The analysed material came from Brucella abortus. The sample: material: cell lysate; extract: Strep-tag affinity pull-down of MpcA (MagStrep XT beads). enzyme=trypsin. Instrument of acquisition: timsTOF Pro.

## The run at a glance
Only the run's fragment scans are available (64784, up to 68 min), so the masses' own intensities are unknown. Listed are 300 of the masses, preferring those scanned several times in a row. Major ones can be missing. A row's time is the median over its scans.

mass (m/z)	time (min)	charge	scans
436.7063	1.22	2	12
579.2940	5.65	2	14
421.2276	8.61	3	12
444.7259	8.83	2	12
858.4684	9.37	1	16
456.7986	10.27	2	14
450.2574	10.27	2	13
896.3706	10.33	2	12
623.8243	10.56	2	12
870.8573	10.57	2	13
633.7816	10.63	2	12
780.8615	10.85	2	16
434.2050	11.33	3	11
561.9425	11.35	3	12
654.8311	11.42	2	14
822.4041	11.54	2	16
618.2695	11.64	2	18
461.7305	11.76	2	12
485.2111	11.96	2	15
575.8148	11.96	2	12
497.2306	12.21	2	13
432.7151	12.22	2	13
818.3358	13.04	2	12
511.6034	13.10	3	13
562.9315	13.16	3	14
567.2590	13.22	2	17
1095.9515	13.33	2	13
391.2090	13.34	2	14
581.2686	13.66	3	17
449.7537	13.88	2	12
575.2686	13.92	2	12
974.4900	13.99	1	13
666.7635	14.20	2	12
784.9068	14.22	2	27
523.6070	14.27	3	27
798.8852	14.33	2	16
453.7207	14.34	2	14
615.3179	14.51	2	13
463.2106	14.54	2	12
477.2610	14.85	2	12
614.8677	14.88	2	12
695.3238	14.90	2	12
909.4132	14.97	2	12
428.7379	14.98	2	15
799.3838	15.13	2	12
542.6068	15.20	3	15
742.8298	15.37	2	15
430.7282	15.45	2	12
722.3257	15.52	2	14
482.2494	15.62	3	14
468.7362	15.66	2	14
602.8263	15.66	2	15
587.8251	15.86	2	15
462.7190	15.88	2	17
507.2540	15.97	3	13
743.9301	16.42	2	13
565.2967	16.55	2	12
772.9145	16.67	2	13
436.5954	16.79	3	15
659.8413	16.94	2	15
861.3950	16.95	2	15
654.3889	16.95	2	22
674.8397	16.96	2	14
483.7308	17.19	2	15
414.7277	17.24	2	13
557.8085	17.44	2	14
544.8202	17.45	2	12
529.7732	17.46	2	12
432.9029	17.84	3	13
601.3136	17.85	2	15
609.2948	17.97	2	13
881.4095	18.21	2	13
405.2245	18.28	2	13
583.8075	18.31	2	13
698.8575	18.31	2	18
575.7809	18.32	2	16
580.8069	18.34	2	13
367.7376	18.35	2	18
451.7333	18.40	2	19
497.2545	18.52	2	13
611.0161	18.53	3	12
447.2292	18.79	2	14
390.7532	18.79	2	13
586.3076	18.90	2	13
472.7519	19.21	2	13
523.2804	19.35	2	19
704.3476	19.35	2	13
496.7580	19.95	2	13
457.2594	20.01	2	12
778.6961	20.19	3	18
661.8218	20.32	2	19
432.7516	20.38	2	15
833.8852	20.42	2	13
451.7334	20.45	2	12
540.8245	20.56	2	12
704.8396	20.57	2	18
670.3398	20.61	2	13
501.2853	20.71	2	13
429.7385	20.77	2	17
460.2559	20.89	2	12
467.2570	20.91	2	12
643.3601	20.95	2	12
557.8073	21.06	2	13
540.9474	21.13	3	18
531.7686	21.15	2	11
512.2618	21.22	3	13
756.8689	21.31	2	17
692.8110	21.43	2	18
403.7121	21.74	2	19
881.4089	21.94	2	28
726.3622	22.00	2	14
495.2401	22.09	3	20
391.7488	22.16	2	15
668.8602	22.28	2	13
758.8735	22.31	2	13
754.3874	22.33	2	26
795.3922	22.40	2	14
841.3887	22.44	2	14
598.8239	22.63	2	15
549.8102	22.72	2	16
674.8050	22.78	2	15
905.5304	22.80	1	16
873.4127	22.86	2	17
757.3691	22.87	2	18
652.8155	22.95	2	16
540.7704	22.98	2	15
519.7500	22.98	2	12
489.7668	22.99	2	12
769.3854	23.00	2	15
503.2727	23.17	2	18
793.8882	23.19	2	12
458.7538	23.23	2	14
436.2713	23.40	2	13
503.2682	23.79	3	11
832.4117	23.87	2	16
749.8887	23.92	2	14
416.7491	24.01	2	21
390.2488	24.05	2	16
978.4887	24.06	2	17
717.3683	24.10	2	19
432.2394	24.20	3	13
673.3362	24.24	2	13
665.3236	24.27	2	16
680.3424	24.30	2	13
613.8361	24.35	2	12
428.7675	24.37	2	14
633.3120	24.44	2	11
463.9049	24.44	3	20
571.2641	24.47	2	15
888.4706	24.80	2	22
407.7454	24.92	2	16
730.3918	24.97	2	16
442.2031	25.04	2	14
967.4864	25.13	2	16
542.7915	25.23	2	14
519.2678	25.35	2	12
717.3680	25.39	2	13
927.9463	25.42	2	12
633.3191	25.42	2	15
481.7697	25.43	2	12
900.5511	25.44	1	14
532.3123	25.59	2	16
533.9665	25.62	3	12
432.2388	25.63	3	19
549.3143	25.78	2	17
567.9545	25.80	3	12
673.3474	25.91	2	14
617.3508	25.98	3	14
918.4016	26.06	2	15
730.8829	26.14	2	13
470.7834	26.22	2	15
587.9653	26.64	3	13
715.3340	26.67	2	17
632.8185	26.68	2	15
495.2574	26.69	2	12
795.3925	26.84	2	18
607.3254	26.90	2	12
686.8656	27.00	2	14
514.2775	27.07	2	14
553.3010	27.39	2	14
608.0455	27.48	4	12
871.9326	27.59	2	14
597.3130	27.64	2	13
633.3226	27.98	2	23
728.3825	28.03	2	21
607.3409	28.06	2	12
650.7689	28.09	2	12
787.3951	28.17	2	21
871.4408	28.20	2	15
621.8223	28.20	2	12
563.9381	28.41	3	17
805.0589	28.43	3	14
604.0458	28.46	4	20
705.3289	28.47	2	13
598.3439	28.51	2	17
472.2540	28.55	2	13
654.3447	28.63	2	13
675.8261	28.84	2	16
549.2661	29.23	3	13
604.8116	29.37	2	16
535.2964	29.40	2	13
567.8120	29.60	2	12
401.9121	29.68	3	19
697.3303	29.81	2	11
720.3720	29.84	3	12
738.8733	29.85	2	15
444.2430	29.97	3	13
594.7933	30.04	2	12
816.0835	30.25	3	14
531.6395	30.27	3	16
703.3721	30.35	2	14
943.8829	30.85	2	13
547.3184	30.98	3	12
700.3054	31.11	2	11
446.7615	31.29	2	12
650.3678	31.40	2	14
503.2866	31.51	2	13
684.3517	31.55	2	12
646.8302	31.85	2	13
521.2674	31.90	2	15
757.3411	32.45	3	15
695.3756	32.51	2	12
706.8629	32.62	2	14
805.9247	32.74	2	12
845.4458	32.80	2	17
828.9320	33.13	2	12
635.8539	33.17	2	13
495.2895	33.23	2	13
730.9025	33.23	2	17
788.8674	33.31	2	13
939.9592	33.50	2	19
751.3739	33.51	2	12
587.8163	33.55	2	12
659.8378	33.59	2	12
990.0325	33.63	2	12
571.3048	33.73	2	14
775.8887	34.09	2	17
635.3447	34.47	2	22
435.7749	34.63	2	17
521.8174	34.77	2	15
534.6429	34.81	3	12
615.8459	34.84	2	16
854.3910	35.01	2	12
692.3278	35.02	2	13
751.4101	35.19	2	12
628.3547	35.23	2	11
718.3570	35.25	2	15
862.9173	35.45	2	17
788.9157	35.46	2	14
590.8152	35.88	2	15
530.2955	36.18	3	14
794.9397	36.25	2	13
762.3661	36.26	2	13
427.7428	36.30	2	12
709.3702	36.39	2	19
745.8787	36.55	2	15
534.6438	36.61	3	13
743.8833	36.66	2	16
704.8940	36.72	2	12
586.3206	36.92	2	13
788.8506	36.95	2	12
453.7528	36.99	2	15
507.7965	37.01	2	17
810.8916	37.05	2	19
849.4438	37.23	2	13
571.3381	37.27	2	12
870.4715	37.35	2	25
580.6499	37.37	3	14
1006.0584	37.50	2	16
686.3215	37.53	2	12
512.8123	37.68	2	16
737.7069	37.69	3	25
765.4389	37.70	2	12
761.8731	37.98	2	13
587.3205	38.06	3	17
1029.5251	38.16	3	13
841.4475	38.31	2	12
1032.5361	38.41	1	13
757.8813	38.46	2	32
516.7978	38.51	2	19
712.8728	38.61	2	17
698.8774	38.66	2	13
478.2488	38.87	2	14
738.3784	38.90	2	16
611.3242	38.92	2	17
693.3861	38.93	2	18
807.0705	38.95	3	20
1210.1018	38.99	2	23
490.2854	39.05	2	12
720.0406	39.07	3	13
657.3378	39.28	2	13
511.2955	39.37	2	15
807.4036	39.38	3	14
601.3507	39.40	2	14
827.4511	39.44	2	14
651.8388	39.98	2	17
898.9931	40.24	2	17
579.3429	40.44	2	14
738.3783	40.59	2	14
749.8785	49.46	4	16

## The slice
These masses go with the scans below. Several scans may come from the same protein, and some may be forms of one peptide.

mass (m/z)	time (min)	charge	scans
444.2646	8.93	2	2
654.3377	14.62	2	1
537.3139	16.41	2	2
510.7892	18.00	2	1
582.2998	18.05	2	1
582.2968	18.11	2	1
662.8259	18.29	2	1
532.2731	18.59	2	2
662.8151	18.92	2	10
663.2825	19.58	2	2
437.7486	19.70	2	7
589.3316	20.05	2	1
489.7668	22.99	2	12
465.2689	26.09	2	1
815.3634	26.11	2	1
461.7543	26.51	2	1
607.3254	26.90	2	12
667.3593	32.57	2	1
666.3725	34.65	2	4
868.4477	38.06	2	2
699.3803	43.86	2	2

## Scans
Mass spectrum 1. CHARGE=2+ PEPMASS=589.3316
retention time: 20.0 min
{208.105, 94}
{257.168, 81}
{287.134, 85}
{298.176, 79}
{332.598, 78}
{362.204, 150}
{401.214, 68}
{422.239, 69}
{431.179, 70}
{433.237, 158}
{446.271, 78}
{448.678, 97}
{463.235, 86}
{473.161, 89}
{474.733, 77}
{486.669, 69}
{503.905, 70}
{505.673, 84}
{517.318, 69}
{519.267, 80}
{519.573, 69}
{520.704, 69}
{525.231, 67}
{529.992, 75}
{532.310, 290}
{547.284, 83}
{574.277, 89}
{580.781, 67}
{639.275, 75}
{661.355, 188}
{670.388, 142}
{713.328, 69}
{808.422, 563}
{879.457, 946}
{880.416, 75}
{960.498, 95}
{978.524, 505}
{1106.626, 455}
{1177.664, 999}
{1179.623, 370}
Peptide call: AKVAFEVAGASK
Estimated confidence: 99%
Peak assignments: internal-AGAS (287.13) | y4 (362.20) | y5 (433.24) | b5 (517.32) | y6 (532.31) | y7 (661.36) | y8 (808.42) | y9 (879.46) | y10 (978.52) | y11 (1106.63) | prec (1177.66)

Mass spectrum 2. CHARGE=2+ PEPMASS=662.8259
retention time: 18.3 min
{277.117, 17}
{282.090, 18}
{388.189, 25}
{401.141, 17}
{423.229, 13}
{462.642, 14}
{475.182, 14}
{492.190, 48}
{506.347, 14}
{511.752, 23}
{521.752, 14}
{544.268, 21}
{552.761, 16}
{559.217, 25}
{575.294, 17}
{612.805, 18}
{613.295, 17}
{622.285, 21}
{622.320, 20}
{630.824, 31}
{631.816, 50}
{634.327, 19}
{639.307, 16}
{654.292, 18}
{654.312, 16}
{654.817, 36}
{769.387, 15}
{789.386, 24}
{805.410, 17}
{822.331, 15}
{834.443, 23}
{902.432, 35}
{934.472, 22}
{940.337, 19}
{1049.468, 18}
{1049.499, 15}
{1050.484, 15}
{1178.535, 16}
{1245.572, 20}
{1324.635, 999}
Peptide call: RGEITETDFEK
Estimated confidence: 90%
Peak assignments: y3 (423.23) | y5-NH3 (622.29) | y5 (639.31) | prec-NH3^2 (654.31) | b7-H2O (769.39) | b8 (902.43) | b9 (1049.50) | b10 (1178.54)

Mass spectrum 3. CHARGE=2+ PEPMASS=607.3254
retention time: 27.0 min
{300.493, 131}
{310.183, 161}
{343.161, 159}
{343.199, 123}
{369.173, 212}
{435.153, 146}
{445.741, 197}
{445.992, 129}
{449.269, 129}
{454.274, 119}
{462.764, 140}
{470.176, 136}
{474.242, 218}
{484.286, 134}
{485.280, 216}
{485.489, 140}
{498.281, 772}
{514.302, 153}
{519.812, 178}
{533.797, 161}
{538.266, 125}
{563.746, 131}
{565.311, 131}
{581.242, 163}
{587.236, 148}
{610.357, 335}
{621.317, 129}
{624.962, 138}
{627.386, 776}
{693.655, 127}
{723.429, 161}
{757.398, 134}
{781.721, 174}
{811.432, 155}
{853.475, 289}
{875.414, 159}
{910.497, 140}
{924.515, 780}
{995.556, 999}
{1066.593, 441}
Peptide call: AGGSIKLPEAAAE
Estimated confidence: 99%
Peak assignments: y4-H2O (343.16) | b10^2 (462.76) | b11^2 (498.28) | b6 (514.30) | b12^2 (533.80) | b7-NH3 (610.36) | b7 (627.39) | y8-NH3 (811.43) | b9 (853.48) | b10 (924.52) | b11 (995.56) | b12 (1066.59)

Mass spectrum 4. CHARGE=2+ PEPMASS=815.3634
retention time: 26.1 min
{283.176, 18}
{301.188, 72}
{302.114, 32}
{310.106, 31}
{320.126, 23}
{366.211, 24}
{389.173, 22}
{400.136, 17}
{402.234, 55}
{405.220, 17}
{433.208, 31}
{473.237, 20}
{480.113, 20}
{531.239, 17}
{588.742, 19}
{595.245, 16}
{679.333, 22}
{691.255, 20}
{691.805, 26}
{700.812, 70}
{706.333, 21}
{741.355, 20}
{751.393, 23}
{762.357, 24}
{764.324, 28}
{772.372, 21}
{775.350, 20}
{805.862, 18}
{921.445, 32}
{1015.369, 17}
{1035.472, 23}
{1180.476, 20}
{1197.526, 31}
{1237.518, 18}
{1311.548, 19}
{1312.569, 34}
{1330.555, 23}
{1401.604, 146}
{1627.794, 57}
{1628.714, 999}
Peptide call: MSTLDSDEYSVTPGK
Estimated confidence: 90%
Peak assignments: y3-H2O (283.18) | y3 (301.19) | b3-H2O (302.11) | b3 (320.13) | y4 (402.23) | b4 (433.21) | y13^2 (706.33) | y7 (751.39) | y11 (1197.53) | b12-H2O (1311.55)

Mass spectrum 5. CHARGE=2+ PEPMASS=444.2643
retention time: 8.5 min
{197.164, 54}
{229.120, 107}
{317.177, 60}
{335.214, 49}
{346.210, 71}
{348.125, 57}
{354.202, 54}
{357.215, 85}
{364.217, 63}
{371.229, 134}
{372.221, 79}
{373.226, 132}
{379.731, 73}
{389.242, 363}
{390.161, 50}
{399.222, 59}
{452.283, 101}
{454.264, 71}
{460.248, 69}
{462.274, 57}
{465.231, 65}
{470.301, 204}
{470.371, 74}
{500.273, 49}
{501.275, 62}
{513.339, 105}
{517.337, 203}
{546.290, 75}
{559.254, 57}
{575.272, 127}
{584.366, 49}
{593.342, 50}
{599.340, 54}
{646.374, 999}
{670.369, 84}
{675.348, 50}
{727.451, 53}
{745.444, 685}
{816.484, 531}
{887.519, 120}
Peptide call: AAVEKIEK
Estimated confidence: 99%
Peak assignments: internal-VE (229.12) | internal-VEK (357.22) | y6-H2O^2 (364.22) | y3-H2O (371.23) | y6^2 (373.23) | y3 (389.24) | internal-VEKI (470.30) | internal-EKIE (500.27) | y4 (517.34) | y5 (646.37) | y6 (745.44) | y7 (816.48) | prec (887.52)

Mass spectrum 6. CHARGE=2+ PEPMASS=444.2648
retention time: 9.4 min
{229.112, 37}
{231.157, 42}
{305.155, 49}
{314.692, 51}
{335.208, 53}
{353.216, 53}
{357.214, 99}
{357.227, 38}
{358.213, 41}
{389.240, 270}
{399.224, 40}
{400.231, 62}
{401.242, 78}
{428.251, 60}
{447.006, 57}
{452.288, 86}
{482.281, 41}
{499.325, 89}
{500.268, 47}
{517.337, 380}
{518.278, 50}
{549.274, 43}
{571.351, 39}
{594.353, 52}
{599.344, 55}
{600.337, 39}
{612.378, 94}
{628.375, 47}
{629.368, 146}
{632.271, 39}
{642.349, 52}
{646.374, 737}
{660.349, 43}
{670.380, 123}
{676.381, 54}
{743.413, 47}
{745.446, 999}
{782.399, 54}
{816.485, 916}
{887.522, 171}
Same precursor as scan 5. Recurring here: that scan's y3, y4, y5, y6 and y7.
Peptide call: AAVEKIEK
Estimated confidence: 99%
Peak assignments: y5-H2O^2 (314.69) | internal-VEK (357.21) | y3 (389.24) | y7-NH3^2 (400.23) | internal-AVEK (428.25) | y4-H2O (499.33) | y4 (517.34) | b6-H2O (594.35) | b6 (612.38) | y5-H2O (628.38) | y5 (646.37) | y6 (745.45) | y7 (816.49) | prec (887.52)

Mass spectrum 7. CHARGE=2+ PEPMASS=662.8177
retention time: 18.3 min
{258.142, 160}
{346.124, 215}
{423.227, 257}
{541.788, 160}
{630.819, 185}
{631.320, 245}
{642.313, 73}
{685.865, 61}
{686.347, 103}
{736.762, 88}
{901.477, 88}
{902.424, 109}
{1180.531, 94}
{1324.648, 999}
Peptide call: RGEITETDFEK
Estimated confidence: 60%
Peak assignments: y2-H2O (258.14) | internal-ETD (346.12) | y3 (423.23) | b6 (686.35) | b8 (902.42)

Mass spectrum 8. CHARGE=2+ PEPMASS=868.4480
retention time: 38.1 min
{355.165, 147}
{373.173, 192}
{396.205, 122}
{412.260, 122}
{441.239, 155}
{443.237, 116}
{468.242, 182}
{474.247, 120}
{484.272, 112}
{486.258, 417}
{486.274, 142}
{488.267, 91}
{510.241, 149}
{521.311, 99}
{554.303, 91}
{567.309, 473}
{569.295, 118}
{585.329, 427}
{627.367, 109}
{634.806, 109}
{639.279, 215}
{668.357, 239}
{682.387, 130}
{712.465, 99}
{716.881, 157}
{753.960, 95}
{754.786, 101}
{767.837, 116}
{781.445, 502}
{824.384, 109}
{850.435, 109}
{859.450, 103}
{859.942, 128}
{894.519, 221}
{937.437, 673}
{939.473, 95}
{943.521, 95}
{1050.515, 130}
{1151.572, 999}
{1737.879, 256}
Peptide call: LATEAVTIINAEDYGR
Estimated confidence: 90%
Peak assignments: internal-ATEA (373.17) | internal-IINA (412.26) | b5-H2O (468.24) | b5 (486.26) | b6-H2O (567.31) | b6 (585.33) | y5 (639.28) | b7-H2O (668.36) | b8-H2O (781.45) | prec-H2O^2 (859.45) | prec-NH3^2 (859.94) | b9-H2O (894.52) | y8 (937.44) | y9 (1050.52) | y10 (1151.57)

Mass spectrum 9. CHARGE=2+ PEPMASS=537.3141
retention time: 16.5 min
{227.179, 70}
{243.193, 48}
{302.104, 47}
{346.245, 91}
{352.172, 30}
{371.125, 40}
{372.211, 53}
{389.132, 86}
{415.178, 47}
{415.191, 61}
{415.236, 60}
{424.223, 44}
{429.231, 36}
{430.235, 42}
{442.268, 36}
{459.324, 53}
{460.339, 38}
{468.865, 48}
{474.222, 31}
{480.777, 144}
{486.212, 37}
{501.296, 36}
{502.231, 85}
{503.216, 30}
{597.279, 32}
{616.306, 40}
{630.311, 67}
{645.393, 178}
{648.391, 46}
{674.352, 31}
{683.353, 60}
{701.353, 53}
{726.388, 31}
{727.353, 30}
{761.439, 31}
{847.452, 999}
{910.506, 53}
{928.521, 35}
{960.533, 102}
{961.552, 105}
Peptide call: ILSDGELKAK
Estimated confidence: 99%
Peak assignments: b2 (227.18) | y3 (346.25) | internal-SDGE (389.13) | y8^2 (424.22) | b4 (429.23) | internal-ELKA (442.27) | y4 (459.32) | y9^2 (480.78) | b6-H2O (597.28) | y6 (645.39) | y8 (847.45) | y9 (960.53)

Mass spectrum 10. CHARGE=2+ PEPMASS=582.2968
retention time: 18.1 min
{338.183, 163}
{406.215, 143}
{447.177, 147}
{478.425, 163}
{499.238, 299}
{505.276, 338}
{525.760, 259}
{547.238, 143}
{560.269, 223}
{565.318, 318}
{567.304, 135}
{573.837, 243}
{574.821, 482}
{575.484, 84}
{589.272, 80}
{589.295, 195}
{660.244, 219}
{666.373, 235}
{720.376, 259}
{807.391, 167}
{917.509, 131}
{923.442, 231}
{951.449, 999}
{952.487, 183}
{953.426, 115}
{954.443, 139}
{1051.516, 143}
Peptide call: LVAC[+57.0215]SQVMQK
Estimated confidence: 99%
Peak assignments: y3 (406.22) | y9^2 (525.76) | y6 (720.38) | y8 (951.45)

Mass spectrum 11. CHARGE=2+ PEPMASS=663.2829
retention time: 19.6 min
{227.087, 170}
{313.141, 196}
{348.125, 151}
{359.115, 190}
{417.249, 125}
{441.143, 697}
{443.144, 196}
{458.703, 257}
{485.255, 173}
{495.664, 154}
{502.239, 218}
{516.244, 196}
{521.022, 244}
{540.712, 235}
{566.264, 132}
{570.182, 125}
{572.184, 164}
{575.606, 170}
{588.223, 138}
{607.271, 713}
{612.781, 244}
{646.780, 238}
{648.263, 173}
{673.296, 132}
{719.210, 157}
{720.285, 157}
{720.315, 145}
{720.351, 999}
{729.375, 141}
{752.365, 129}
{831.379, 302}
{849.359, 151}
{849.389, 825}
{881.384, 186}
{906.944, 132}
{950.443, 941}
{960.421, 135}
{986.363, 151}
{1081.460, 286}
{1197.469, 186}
Peptide call: EDMTEIEESSR
Estimated confidence: 90%
Peak assignments: a3 (348.13) | y5 (607.27) | y6 (720.35) | y7-H2O (831.38) | y7 (849.39) | y8 (950.44)

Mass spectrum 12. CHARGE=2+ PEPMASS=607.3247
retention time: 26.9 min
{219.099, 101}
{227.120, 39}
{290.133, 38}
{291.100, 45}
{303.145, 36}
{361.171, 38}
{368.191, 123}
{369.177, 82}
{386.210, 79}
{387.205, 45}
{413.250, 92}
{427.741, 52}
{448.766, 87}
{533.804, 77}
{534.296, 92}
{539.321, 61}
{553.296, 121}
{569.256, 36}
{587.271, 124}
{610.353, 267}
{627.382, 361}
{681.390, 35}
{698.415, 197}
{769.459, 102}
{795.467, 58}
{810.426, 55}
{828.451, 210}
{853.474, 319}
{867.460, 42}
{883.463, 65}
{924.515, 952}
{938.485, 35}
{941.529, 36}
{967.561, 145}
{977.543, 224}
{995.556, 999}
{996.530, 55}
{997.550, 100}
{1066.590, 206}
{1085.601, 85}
Same precursor as scan 3 and at about the same time. Recurring here: scan 3's b7, b9, b10, b11, b12 and b12^2.
Peptide call: AGGSIKLPEAAAE
Estimated confidence: 99%
Peak assignments: y2 (219.10) | y3 (290.13) | y4 (361.17) | b5-H2O (368.19) | internal-PEAA (369.18) | b5 (386.21) | b12^2 (533.80) | y11-H2O^2 (534.30) | y6-H2O (569.26) | y6 (587.27) | b7-NH3 (610.35) | b7 (627.38) | y8-H2O (810.43) | y8 (828.45) | b9 (853.47) | b10 (924.52) | y9 (941.53) | a11 (967.56) | b11-H2O (977.54) | b11 (995.56) | b12 (1066.59) | y11 (1085.60)

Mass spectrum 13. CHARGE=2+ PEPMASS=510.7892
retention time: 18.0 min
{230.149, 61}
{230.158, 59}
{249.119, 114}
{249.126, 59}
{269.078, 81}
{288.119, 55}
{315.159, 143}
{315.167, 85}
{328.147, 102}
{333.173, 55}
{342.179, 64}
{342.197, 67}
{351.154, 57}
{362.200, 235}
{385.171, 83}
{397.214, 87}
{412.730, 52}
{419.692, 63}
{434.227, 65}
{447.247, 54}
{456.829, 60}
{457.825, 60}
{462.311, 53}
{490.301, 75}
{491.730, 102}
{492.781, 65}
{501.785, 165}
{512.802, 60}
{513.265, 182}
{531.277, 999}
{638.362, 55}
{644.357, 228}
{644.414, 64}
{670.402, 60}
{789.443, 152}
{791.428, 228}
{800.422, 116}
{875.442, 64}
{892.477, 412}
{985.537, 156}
Peptide call: KTFLPTEGK
Estimated confidence: 99%
Peak assignments: b2 (230.15) | internal-TEG (288.12) | y3-H2O (315.17) | internal-PTE (328.15) | y3 (333.17) | internal-PTEG (385.17) | y4 (434.23) | b4 (490.30) | prec-H2O^2 (501.79) | y5-H2O (513.27) | y5 (531.28) | y6 (644.36) | y7 (791.43) | b7-NH3 (800.42) | y8-NH3 (875.44) | y8 (892.48)

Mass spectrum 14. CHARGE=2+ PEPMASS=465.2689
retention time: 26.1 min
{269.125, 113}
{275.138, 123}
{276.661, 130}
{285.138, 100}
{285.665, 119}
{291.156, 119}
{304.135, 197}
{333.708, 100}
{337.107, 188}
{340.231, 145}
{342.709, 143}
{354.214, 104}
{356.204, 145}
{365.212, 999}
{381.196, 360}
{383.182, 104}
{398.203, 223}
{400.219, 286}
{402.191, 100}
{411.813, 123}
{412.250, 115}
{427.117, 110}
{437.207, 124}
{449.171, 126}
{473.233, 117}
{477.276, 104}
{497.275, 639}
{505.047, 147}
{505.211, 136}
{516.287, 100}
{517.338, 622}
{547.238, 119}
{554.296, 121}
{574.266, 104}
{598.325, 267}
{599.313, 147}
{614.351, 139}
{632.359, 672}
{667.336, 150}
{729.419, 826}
Peptide call: unassigned

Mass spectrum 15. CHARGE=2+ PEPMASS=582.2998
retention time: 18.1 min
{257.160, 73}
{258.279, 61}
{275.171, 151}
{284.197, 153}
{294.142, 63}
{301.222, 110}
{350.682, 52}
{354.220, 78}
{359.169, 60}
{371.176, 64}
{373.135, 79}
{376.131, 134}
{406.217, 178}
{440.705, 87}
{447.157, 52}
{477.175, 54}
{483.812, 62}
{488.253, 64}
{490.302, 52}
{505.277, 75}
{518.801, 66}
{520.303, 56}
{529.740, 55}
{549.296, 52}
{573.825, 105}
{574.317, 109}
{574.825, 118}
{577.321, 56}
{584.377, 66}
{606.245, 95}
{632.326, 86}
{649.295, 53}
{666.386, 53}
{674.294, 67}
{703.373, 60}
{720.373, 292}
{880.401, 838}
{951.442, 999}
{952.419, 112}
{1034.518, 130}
Same precursor as scan 10 and at about the same time. The peaks in common include that scan's y3, y6 and y8.
Peptide call: LVAC[+57.0215]SQVMQK
Estimated confidence: 99%
Peak assignments: y2-H2O (257.16) | y2 (275.17) | b3 (284.20) | internal-C[+57.0215]SQ (376.13) | y3 (406.22) | y7^2 (440.71) | y4-NH3 (488.25) | y4 (505.28) | y6 (720.37) | y7 (880.40) | y8 (951.44)

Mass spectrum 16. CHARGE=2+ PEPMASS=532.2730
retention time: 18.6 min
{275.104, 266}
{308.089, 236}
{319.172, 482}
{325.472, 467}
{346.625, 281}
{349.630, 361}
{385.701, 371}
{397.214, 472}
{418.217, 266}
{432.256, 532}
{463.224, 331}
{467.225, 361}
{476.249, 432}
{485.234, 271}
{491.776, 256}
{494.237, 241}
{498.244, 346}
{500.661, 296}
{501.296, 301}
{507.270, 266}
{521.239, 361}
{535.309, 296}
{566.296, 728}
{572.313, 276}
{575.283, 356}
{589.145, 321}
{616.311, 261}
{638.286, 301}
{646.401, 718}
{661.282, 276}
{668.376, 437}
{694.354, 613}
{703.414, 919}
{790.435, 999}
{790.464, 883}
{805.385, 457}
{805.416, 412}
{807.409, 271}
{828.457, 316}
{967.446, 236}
Peptide call: GSESGITLGSR
Estimated confidence: 99%
Peak assignments: y3 (319.17) | y4 (432.26) | y6 (646.40) | y7 (703.41) | y8 (790.44)

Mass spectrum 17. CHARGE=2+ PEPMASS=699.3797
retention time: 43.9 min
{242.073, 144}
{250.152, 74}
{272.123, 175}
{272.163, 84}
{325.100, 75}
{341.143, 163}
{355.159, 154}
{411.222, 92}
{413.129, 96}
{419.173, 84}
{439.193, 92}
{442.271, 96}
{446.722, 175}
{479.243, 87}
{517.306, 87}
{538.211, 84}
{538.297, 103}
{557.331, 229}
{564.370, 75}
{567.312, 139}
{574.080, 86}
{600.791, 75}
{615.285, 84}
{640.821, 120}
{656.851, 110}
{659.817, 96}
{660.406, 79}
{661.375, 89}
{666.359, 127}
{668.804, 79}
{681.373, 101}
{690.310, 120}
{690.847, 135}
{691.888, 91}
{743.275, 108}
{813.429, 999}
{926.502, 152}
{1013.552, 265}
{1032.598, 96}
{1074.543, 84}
Peptide call: VGDLSIFQYVTR
Estimated confidence: 99%
Peak assignments: b3 (272.12) | y4 (538.30) | b6-H2O (567.31) | y5 (666.36) | y6 (813.43) | y7 (926.50) | y8 (1013.55)

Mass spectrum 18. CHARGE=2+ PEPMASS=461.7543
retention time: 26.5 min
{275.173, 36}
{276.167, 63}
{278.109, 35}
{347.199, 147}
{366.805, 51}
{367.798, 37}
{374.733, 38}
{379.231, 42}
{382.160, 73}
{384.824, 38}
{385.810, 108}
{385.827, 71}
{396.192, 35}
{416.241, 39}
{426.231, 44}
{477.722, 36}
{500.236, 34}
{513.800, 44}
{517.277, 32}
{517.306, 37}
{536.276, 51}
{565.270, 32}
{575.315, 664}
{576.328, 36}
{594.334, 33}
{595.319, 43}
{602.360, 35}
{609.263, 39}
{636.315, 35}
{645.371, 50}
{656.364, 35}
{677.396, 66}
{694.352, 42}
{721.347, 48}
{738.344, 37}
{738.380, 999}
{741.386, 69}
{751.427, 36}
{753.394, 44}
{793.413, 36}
Peptide call: AIYDLATR
Estimated confidence: 99%
Peak assignments: y2 (276.17) | y7^2 (426.23) | y5 (575.32) | y6-NH3 (721.35) | y6 (738.38)

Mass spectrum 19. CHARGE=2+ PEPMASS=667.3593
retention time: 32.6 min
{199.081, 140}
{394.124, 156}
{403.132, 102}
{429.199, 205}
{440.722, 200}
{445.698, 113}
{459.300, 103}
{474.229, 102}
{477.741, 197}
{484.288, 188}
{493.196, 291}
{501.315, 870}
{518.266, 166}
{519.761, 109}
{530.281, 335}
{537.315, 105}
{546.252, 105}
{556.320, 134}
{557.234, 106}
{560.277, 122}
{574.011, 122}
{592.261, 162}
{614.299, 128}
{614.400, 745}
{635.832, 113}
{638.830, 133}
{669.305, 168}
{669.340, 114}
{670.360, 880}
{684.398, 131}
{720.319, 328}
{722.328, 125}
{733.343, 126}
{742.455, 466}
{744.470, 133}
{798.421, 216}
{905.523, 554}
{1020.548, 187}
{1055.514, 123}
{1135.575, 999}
Peptide call: VVDDYQIVINR
Estimated confidence: 99%
Peak assignments: internal-DDY (394.12) | b4 (429.20) | y4-NH3 (484.29) | internal-VDDY (493.20) | y4 (501.32) | b5 (592.26) | y5 (614.40) | b6 (720.32) | y6 (742.46) | y7 (905.52) | y8 (1020.55) | y9 (1135.58)

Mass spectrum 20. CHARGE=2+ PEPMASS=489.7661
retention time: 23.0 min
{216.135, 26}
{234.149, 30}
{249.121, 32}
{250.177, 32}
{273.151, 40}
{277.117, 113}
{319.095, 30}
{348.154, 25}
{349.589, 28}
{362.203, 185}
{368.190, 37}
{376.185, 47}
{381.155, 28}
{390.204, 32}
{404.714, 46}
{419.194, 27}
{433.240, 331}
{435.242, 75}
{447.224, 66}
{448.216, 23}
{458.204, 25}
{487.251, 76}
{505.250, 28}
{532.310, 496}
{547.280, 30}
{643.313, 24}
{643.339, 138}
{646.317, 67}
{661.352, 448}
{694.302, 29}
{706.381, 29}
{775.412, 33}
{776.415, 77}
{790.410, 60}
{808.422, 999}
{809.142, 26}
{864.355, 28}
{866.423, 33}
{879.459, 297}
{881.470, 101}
Against scan 1, this peptide measures about 199.13 Da lighter. Recurring here: that scan's y4, y5, y6, y7, y8 and y9.
Peptide call: VAFEVAGASK
Estimated confidence: 99%
Peak assignments: y2-H2O (216.14) | internal-FE (277.12) | internal-AFE (348.15) | y4 (362.20) | internal-FEV (376.19) | y8^2 (404.71) | y5 (433.24) | b4 (447.22) | y6 (532.31) | y7-H2O (643.34) | y7 (661.35) | y8-H2O (790.41) | y8 (808.42) | y9 (879.46)

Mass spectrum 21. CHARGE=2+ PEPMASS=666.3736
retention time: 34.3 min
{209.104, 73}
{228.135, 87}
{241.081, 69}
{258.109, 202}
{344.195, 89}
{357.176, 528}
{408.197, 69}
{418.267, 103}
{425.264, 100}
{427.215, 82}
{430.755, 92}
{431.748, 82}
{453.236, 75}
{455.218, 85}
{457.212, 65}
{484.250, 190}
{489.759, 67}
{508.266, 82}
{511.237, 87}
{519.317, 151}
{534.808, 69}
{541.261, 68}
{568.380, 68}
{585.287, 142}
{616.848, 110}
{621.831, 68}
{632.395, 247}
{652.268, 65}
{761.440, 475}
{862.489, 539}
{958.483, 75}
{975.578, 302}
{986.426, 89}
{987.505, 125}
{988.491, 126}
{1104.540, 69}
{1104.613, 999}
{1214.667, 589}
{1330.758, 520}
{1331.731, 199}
Peptide call: VQEITEITTGLK
Estimated confidence: 99%
Peak assignments: b2 (228.14) | internal-QE (258.11) | b3 (357.18) | y4 (418.27) | y8^2 (431.75) | b4-NH3 (453.24) | y5 (519.32) | y11^2 (616.85) | y6 (632.40) | y7 (761.44) | y8 (862.49) | y9 (975.58) | y10 (1104.61) | y11-H2O (1214.67)

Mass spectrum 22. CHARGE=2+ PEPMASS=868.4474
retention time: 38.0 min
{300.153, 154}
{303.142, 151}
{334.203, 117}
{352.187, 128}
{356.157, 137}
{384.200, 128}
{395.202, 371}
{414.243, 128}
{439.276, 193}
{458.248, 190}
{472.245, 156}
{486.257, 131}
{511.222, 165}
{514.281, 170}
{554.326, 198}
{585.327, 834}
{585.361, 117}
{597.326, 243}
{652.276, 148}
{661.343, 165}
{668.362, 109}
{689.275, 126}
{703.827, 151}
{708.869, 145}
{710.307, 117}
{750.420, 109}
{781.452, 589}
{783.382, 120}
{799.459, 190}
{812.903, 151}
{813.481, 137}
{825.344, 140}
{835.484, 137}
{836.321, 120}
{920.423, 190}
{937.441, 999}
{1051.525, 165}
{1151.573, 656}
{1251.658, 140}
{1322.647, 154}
The same precursor as scan 8 and at about the same time. Shared peaks include that scan's b5, b6, y8 and y10.
Peptide call: LATEAVTIINAEDYGR
Estimated confidence: 90%
Peak assignments: y3 (395.20) | b5 (486.26) | b6 (585.33) | y12^2 (661.34) | b7-H2O (668.36) | y6 (710.31) | b8-H2O (781.45) | b8 (799.46) | y8 (937.44) | y10 (1151.57)

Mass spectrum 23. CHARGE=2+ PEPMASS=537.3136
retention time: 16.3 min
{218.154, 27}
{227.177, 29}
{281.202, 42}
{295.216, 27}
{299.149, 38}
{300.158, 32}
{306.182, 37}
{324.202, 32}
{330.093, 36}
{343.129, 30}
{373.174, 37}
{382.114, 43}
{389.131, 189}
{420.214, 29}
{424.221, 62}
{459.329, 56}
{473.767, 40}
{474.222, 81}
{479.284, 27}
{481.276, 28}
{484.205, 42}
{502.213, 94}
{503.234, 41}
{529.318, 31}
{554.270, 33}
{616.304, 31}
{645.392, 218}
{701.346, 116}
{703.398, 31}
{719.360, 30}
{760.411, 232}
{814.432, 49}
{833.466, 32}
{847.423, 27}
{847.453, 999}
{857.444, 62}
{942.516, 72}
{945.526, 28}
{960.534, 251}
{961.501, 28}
Same precursor as scan 9 and at about the same time. Recurring here: that scan's b2, y4, y6, y8 and y9.
Peptide call: ILSDGELKAK
Estimated confidence: 99%
Peak assignments: y2 (218.15) | b2 (227.18) | internal-GEL (300.16) | internal-LSDG (373.17) | internal-SDGE (389.13) | y4 (459.33) | y6 (645.39) | y7 (760.41) | y8 (847.45) | y9-H2O (942.52) | y9 (960.53)

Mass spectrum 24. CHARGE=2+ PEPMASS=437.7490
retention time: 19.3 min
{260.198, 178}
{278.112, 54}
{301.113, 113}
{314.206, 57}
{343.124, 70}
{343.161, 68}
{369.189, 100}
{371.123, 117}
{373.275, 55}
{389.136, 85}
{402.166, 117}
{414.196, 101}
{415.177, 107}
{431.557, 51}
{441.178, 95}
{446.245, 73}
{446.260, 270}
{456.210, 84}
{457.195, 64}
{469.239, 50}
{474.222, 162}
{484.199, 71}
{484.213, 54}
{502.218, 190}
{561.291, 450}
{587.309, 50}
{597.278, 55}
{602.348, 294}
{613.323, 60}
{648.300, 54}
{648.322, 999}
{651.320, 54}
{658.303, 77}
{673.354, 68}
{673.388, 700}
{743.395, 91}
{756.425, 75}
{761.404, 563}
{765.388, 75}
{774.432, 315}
Against scan 23, this peptide measures about 199.13 Da lighter. Shifted by that mass: that scan's y4 to 260.20 (y2 here), y6 to 446.26 (y4 here), y7 to 561.29 (y5 here), y8 to 648.32 (y6 here), y9 to 761.40 (y7 here).
Peptide call: ILSDGELK
Estimated confidence: 99%
Peak assignments: y2 (260.20) | b3 (314.21) | y4 (446.26) | y5 (561.29) | b6-H2O (597.28) | y6 (648.32) | y7-H2O (743.40) | y7 (761.40)

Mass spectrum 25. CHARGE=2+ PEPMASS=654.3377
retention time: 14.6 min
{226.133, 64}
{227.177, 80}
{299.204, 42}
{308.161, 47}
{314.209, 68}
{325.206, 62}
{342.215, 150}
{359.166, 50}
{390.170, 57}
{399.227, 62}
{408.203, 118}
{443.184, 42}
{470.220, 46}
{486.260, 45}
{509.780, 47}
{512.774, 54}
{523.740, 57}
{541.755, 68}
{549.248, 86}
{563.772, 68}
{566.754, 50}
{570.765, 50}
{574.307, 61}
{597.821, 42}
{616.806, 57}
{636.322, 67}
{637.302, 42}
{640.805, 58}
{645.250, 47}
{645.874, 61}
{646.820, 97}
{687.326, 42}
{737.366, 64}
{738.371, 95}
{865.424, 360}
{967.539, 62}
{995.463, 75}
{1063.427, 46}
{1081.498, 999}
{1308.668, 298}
Peptide call: IISEQTEVSSSK
Estimated confidence: 99%
Peak assignments: b2 (227.18) | b3 (314.21) | y4 (408.20) | y6 (636.32) | y7 (737.37) | y8 (865.42) | y10 (1081.50)

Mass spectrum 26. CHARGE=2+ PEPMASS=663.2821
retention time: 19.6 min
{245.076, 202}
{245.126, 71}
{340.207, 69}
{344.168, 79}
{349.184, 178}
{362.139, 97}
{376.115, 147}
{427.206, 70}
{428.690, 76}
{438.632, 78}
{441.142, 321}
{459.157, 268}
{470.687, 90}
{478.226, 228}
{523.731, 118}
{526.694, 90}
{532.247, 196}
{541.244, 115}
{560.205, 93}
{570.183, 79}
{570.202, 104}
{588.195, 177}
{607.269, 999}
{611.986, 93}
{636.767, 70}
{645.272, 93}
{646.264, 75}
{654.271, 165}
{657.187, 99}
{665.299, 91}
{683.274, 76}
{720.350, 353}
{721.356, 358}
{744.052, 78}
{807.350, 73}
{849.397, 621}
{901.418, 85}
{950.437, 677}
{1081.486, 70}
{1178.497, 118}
The same precursor as scan 11 and at about the same time. Shared peaks include scan 11's y5, y6, y7 and y8.
Peptide call: EDMTEIEESSR
Estimated confidence: 99%
Peak assignments: b2 (245.08) | y2-NH3 (245.13) | y3 (349.18) | internal-MTE (362.14) | b3 (376.12) | b4-H2O (459.16) | y4 (478.23) | y9-H2O^2 (532.25) | y9^2 (541.24) | b5-H2O (588.20) | y5 (607.27) | prec-H2O^2 (654.27) | y6 (720.35) | y7 (849.40) | y8 (950.44) | y9 (1081.49) | y10-H2O (1178.50)

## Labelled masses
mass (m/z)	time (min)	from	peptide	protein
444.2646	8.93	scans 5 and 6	AAVEKIEK	rplO
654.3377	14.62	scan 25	IISEQTEVSSSK	dnaB
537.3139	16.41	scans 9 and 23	ILSDGELKAK	rplO
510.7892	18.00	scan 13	KTFLPTEGK	dnaB
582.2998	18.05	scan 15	LVAC[+57.0215]SQVMQK	dnaB
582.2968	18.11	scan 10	LVAC[+57.0215]SQVMQK	dnaB
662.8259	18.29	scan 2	RGEITETDFEK	dnaB
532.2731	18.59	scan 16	GSESGITLGSR	Uncharacterized protein (Q57DV6)
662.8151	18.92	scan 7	RGEITETDFEK (uncertain)	dnaB, if the peptide is right
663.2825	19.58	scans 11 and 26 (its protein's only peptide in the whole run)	EDMTEIEESSR	Magnesium transport protein CorA (Q57EH4) (rests on one peptide)
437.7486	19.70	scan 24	ILSDGELK	rplO
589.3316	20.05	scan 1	AKVAFEVAGASK	rplO
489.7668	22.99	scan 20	VAFEVAGASK	rplO
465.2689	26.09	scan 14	unknown	-
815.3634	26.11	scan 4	MSTLDSDEYSVTPGK	Uncharacterized protein (Q57DV6)
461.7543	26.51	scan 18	AIYDLATR	dnaB
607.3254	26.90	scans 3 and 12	AGGSIKLPEAAAE	rplO
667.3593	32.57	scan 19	VVDDYQIVINR	Uncharacterized protein (Q57DV6)
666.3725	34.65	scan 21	VQEITEITTGLK	dnaB
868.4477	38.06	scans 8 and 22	LATEAVTIINAEDYGR	dnaB
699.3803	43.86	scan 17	VGDLSIFQYVTR	dnaB

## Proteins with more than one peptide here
- Scans 1, 3, 5, 6, 9, 12, 20, 23 and 24: 6 peptides of Large ribosomal subunit protein uL15 (rplO, Q57CS7). These scans cover residues 116-156 of its 156 residues.
- Scans 2, 8, 10, 13, 15, 17, 18, 21, 22 and 25: 8 peptides of Replicative DNA helicase (dnaB, Q57ER7). These scans cover residues 84-128, 281-292, 295-315 and 367-378 of its 501 residues. Scan 7 may belong here too.
- Scans 4, 16 and 19: 3 peptides of Uncharacterized protein (BruAb1_0811, Q57DV6). These scans cover residues 14-35 and 73-87 of its 131 residues.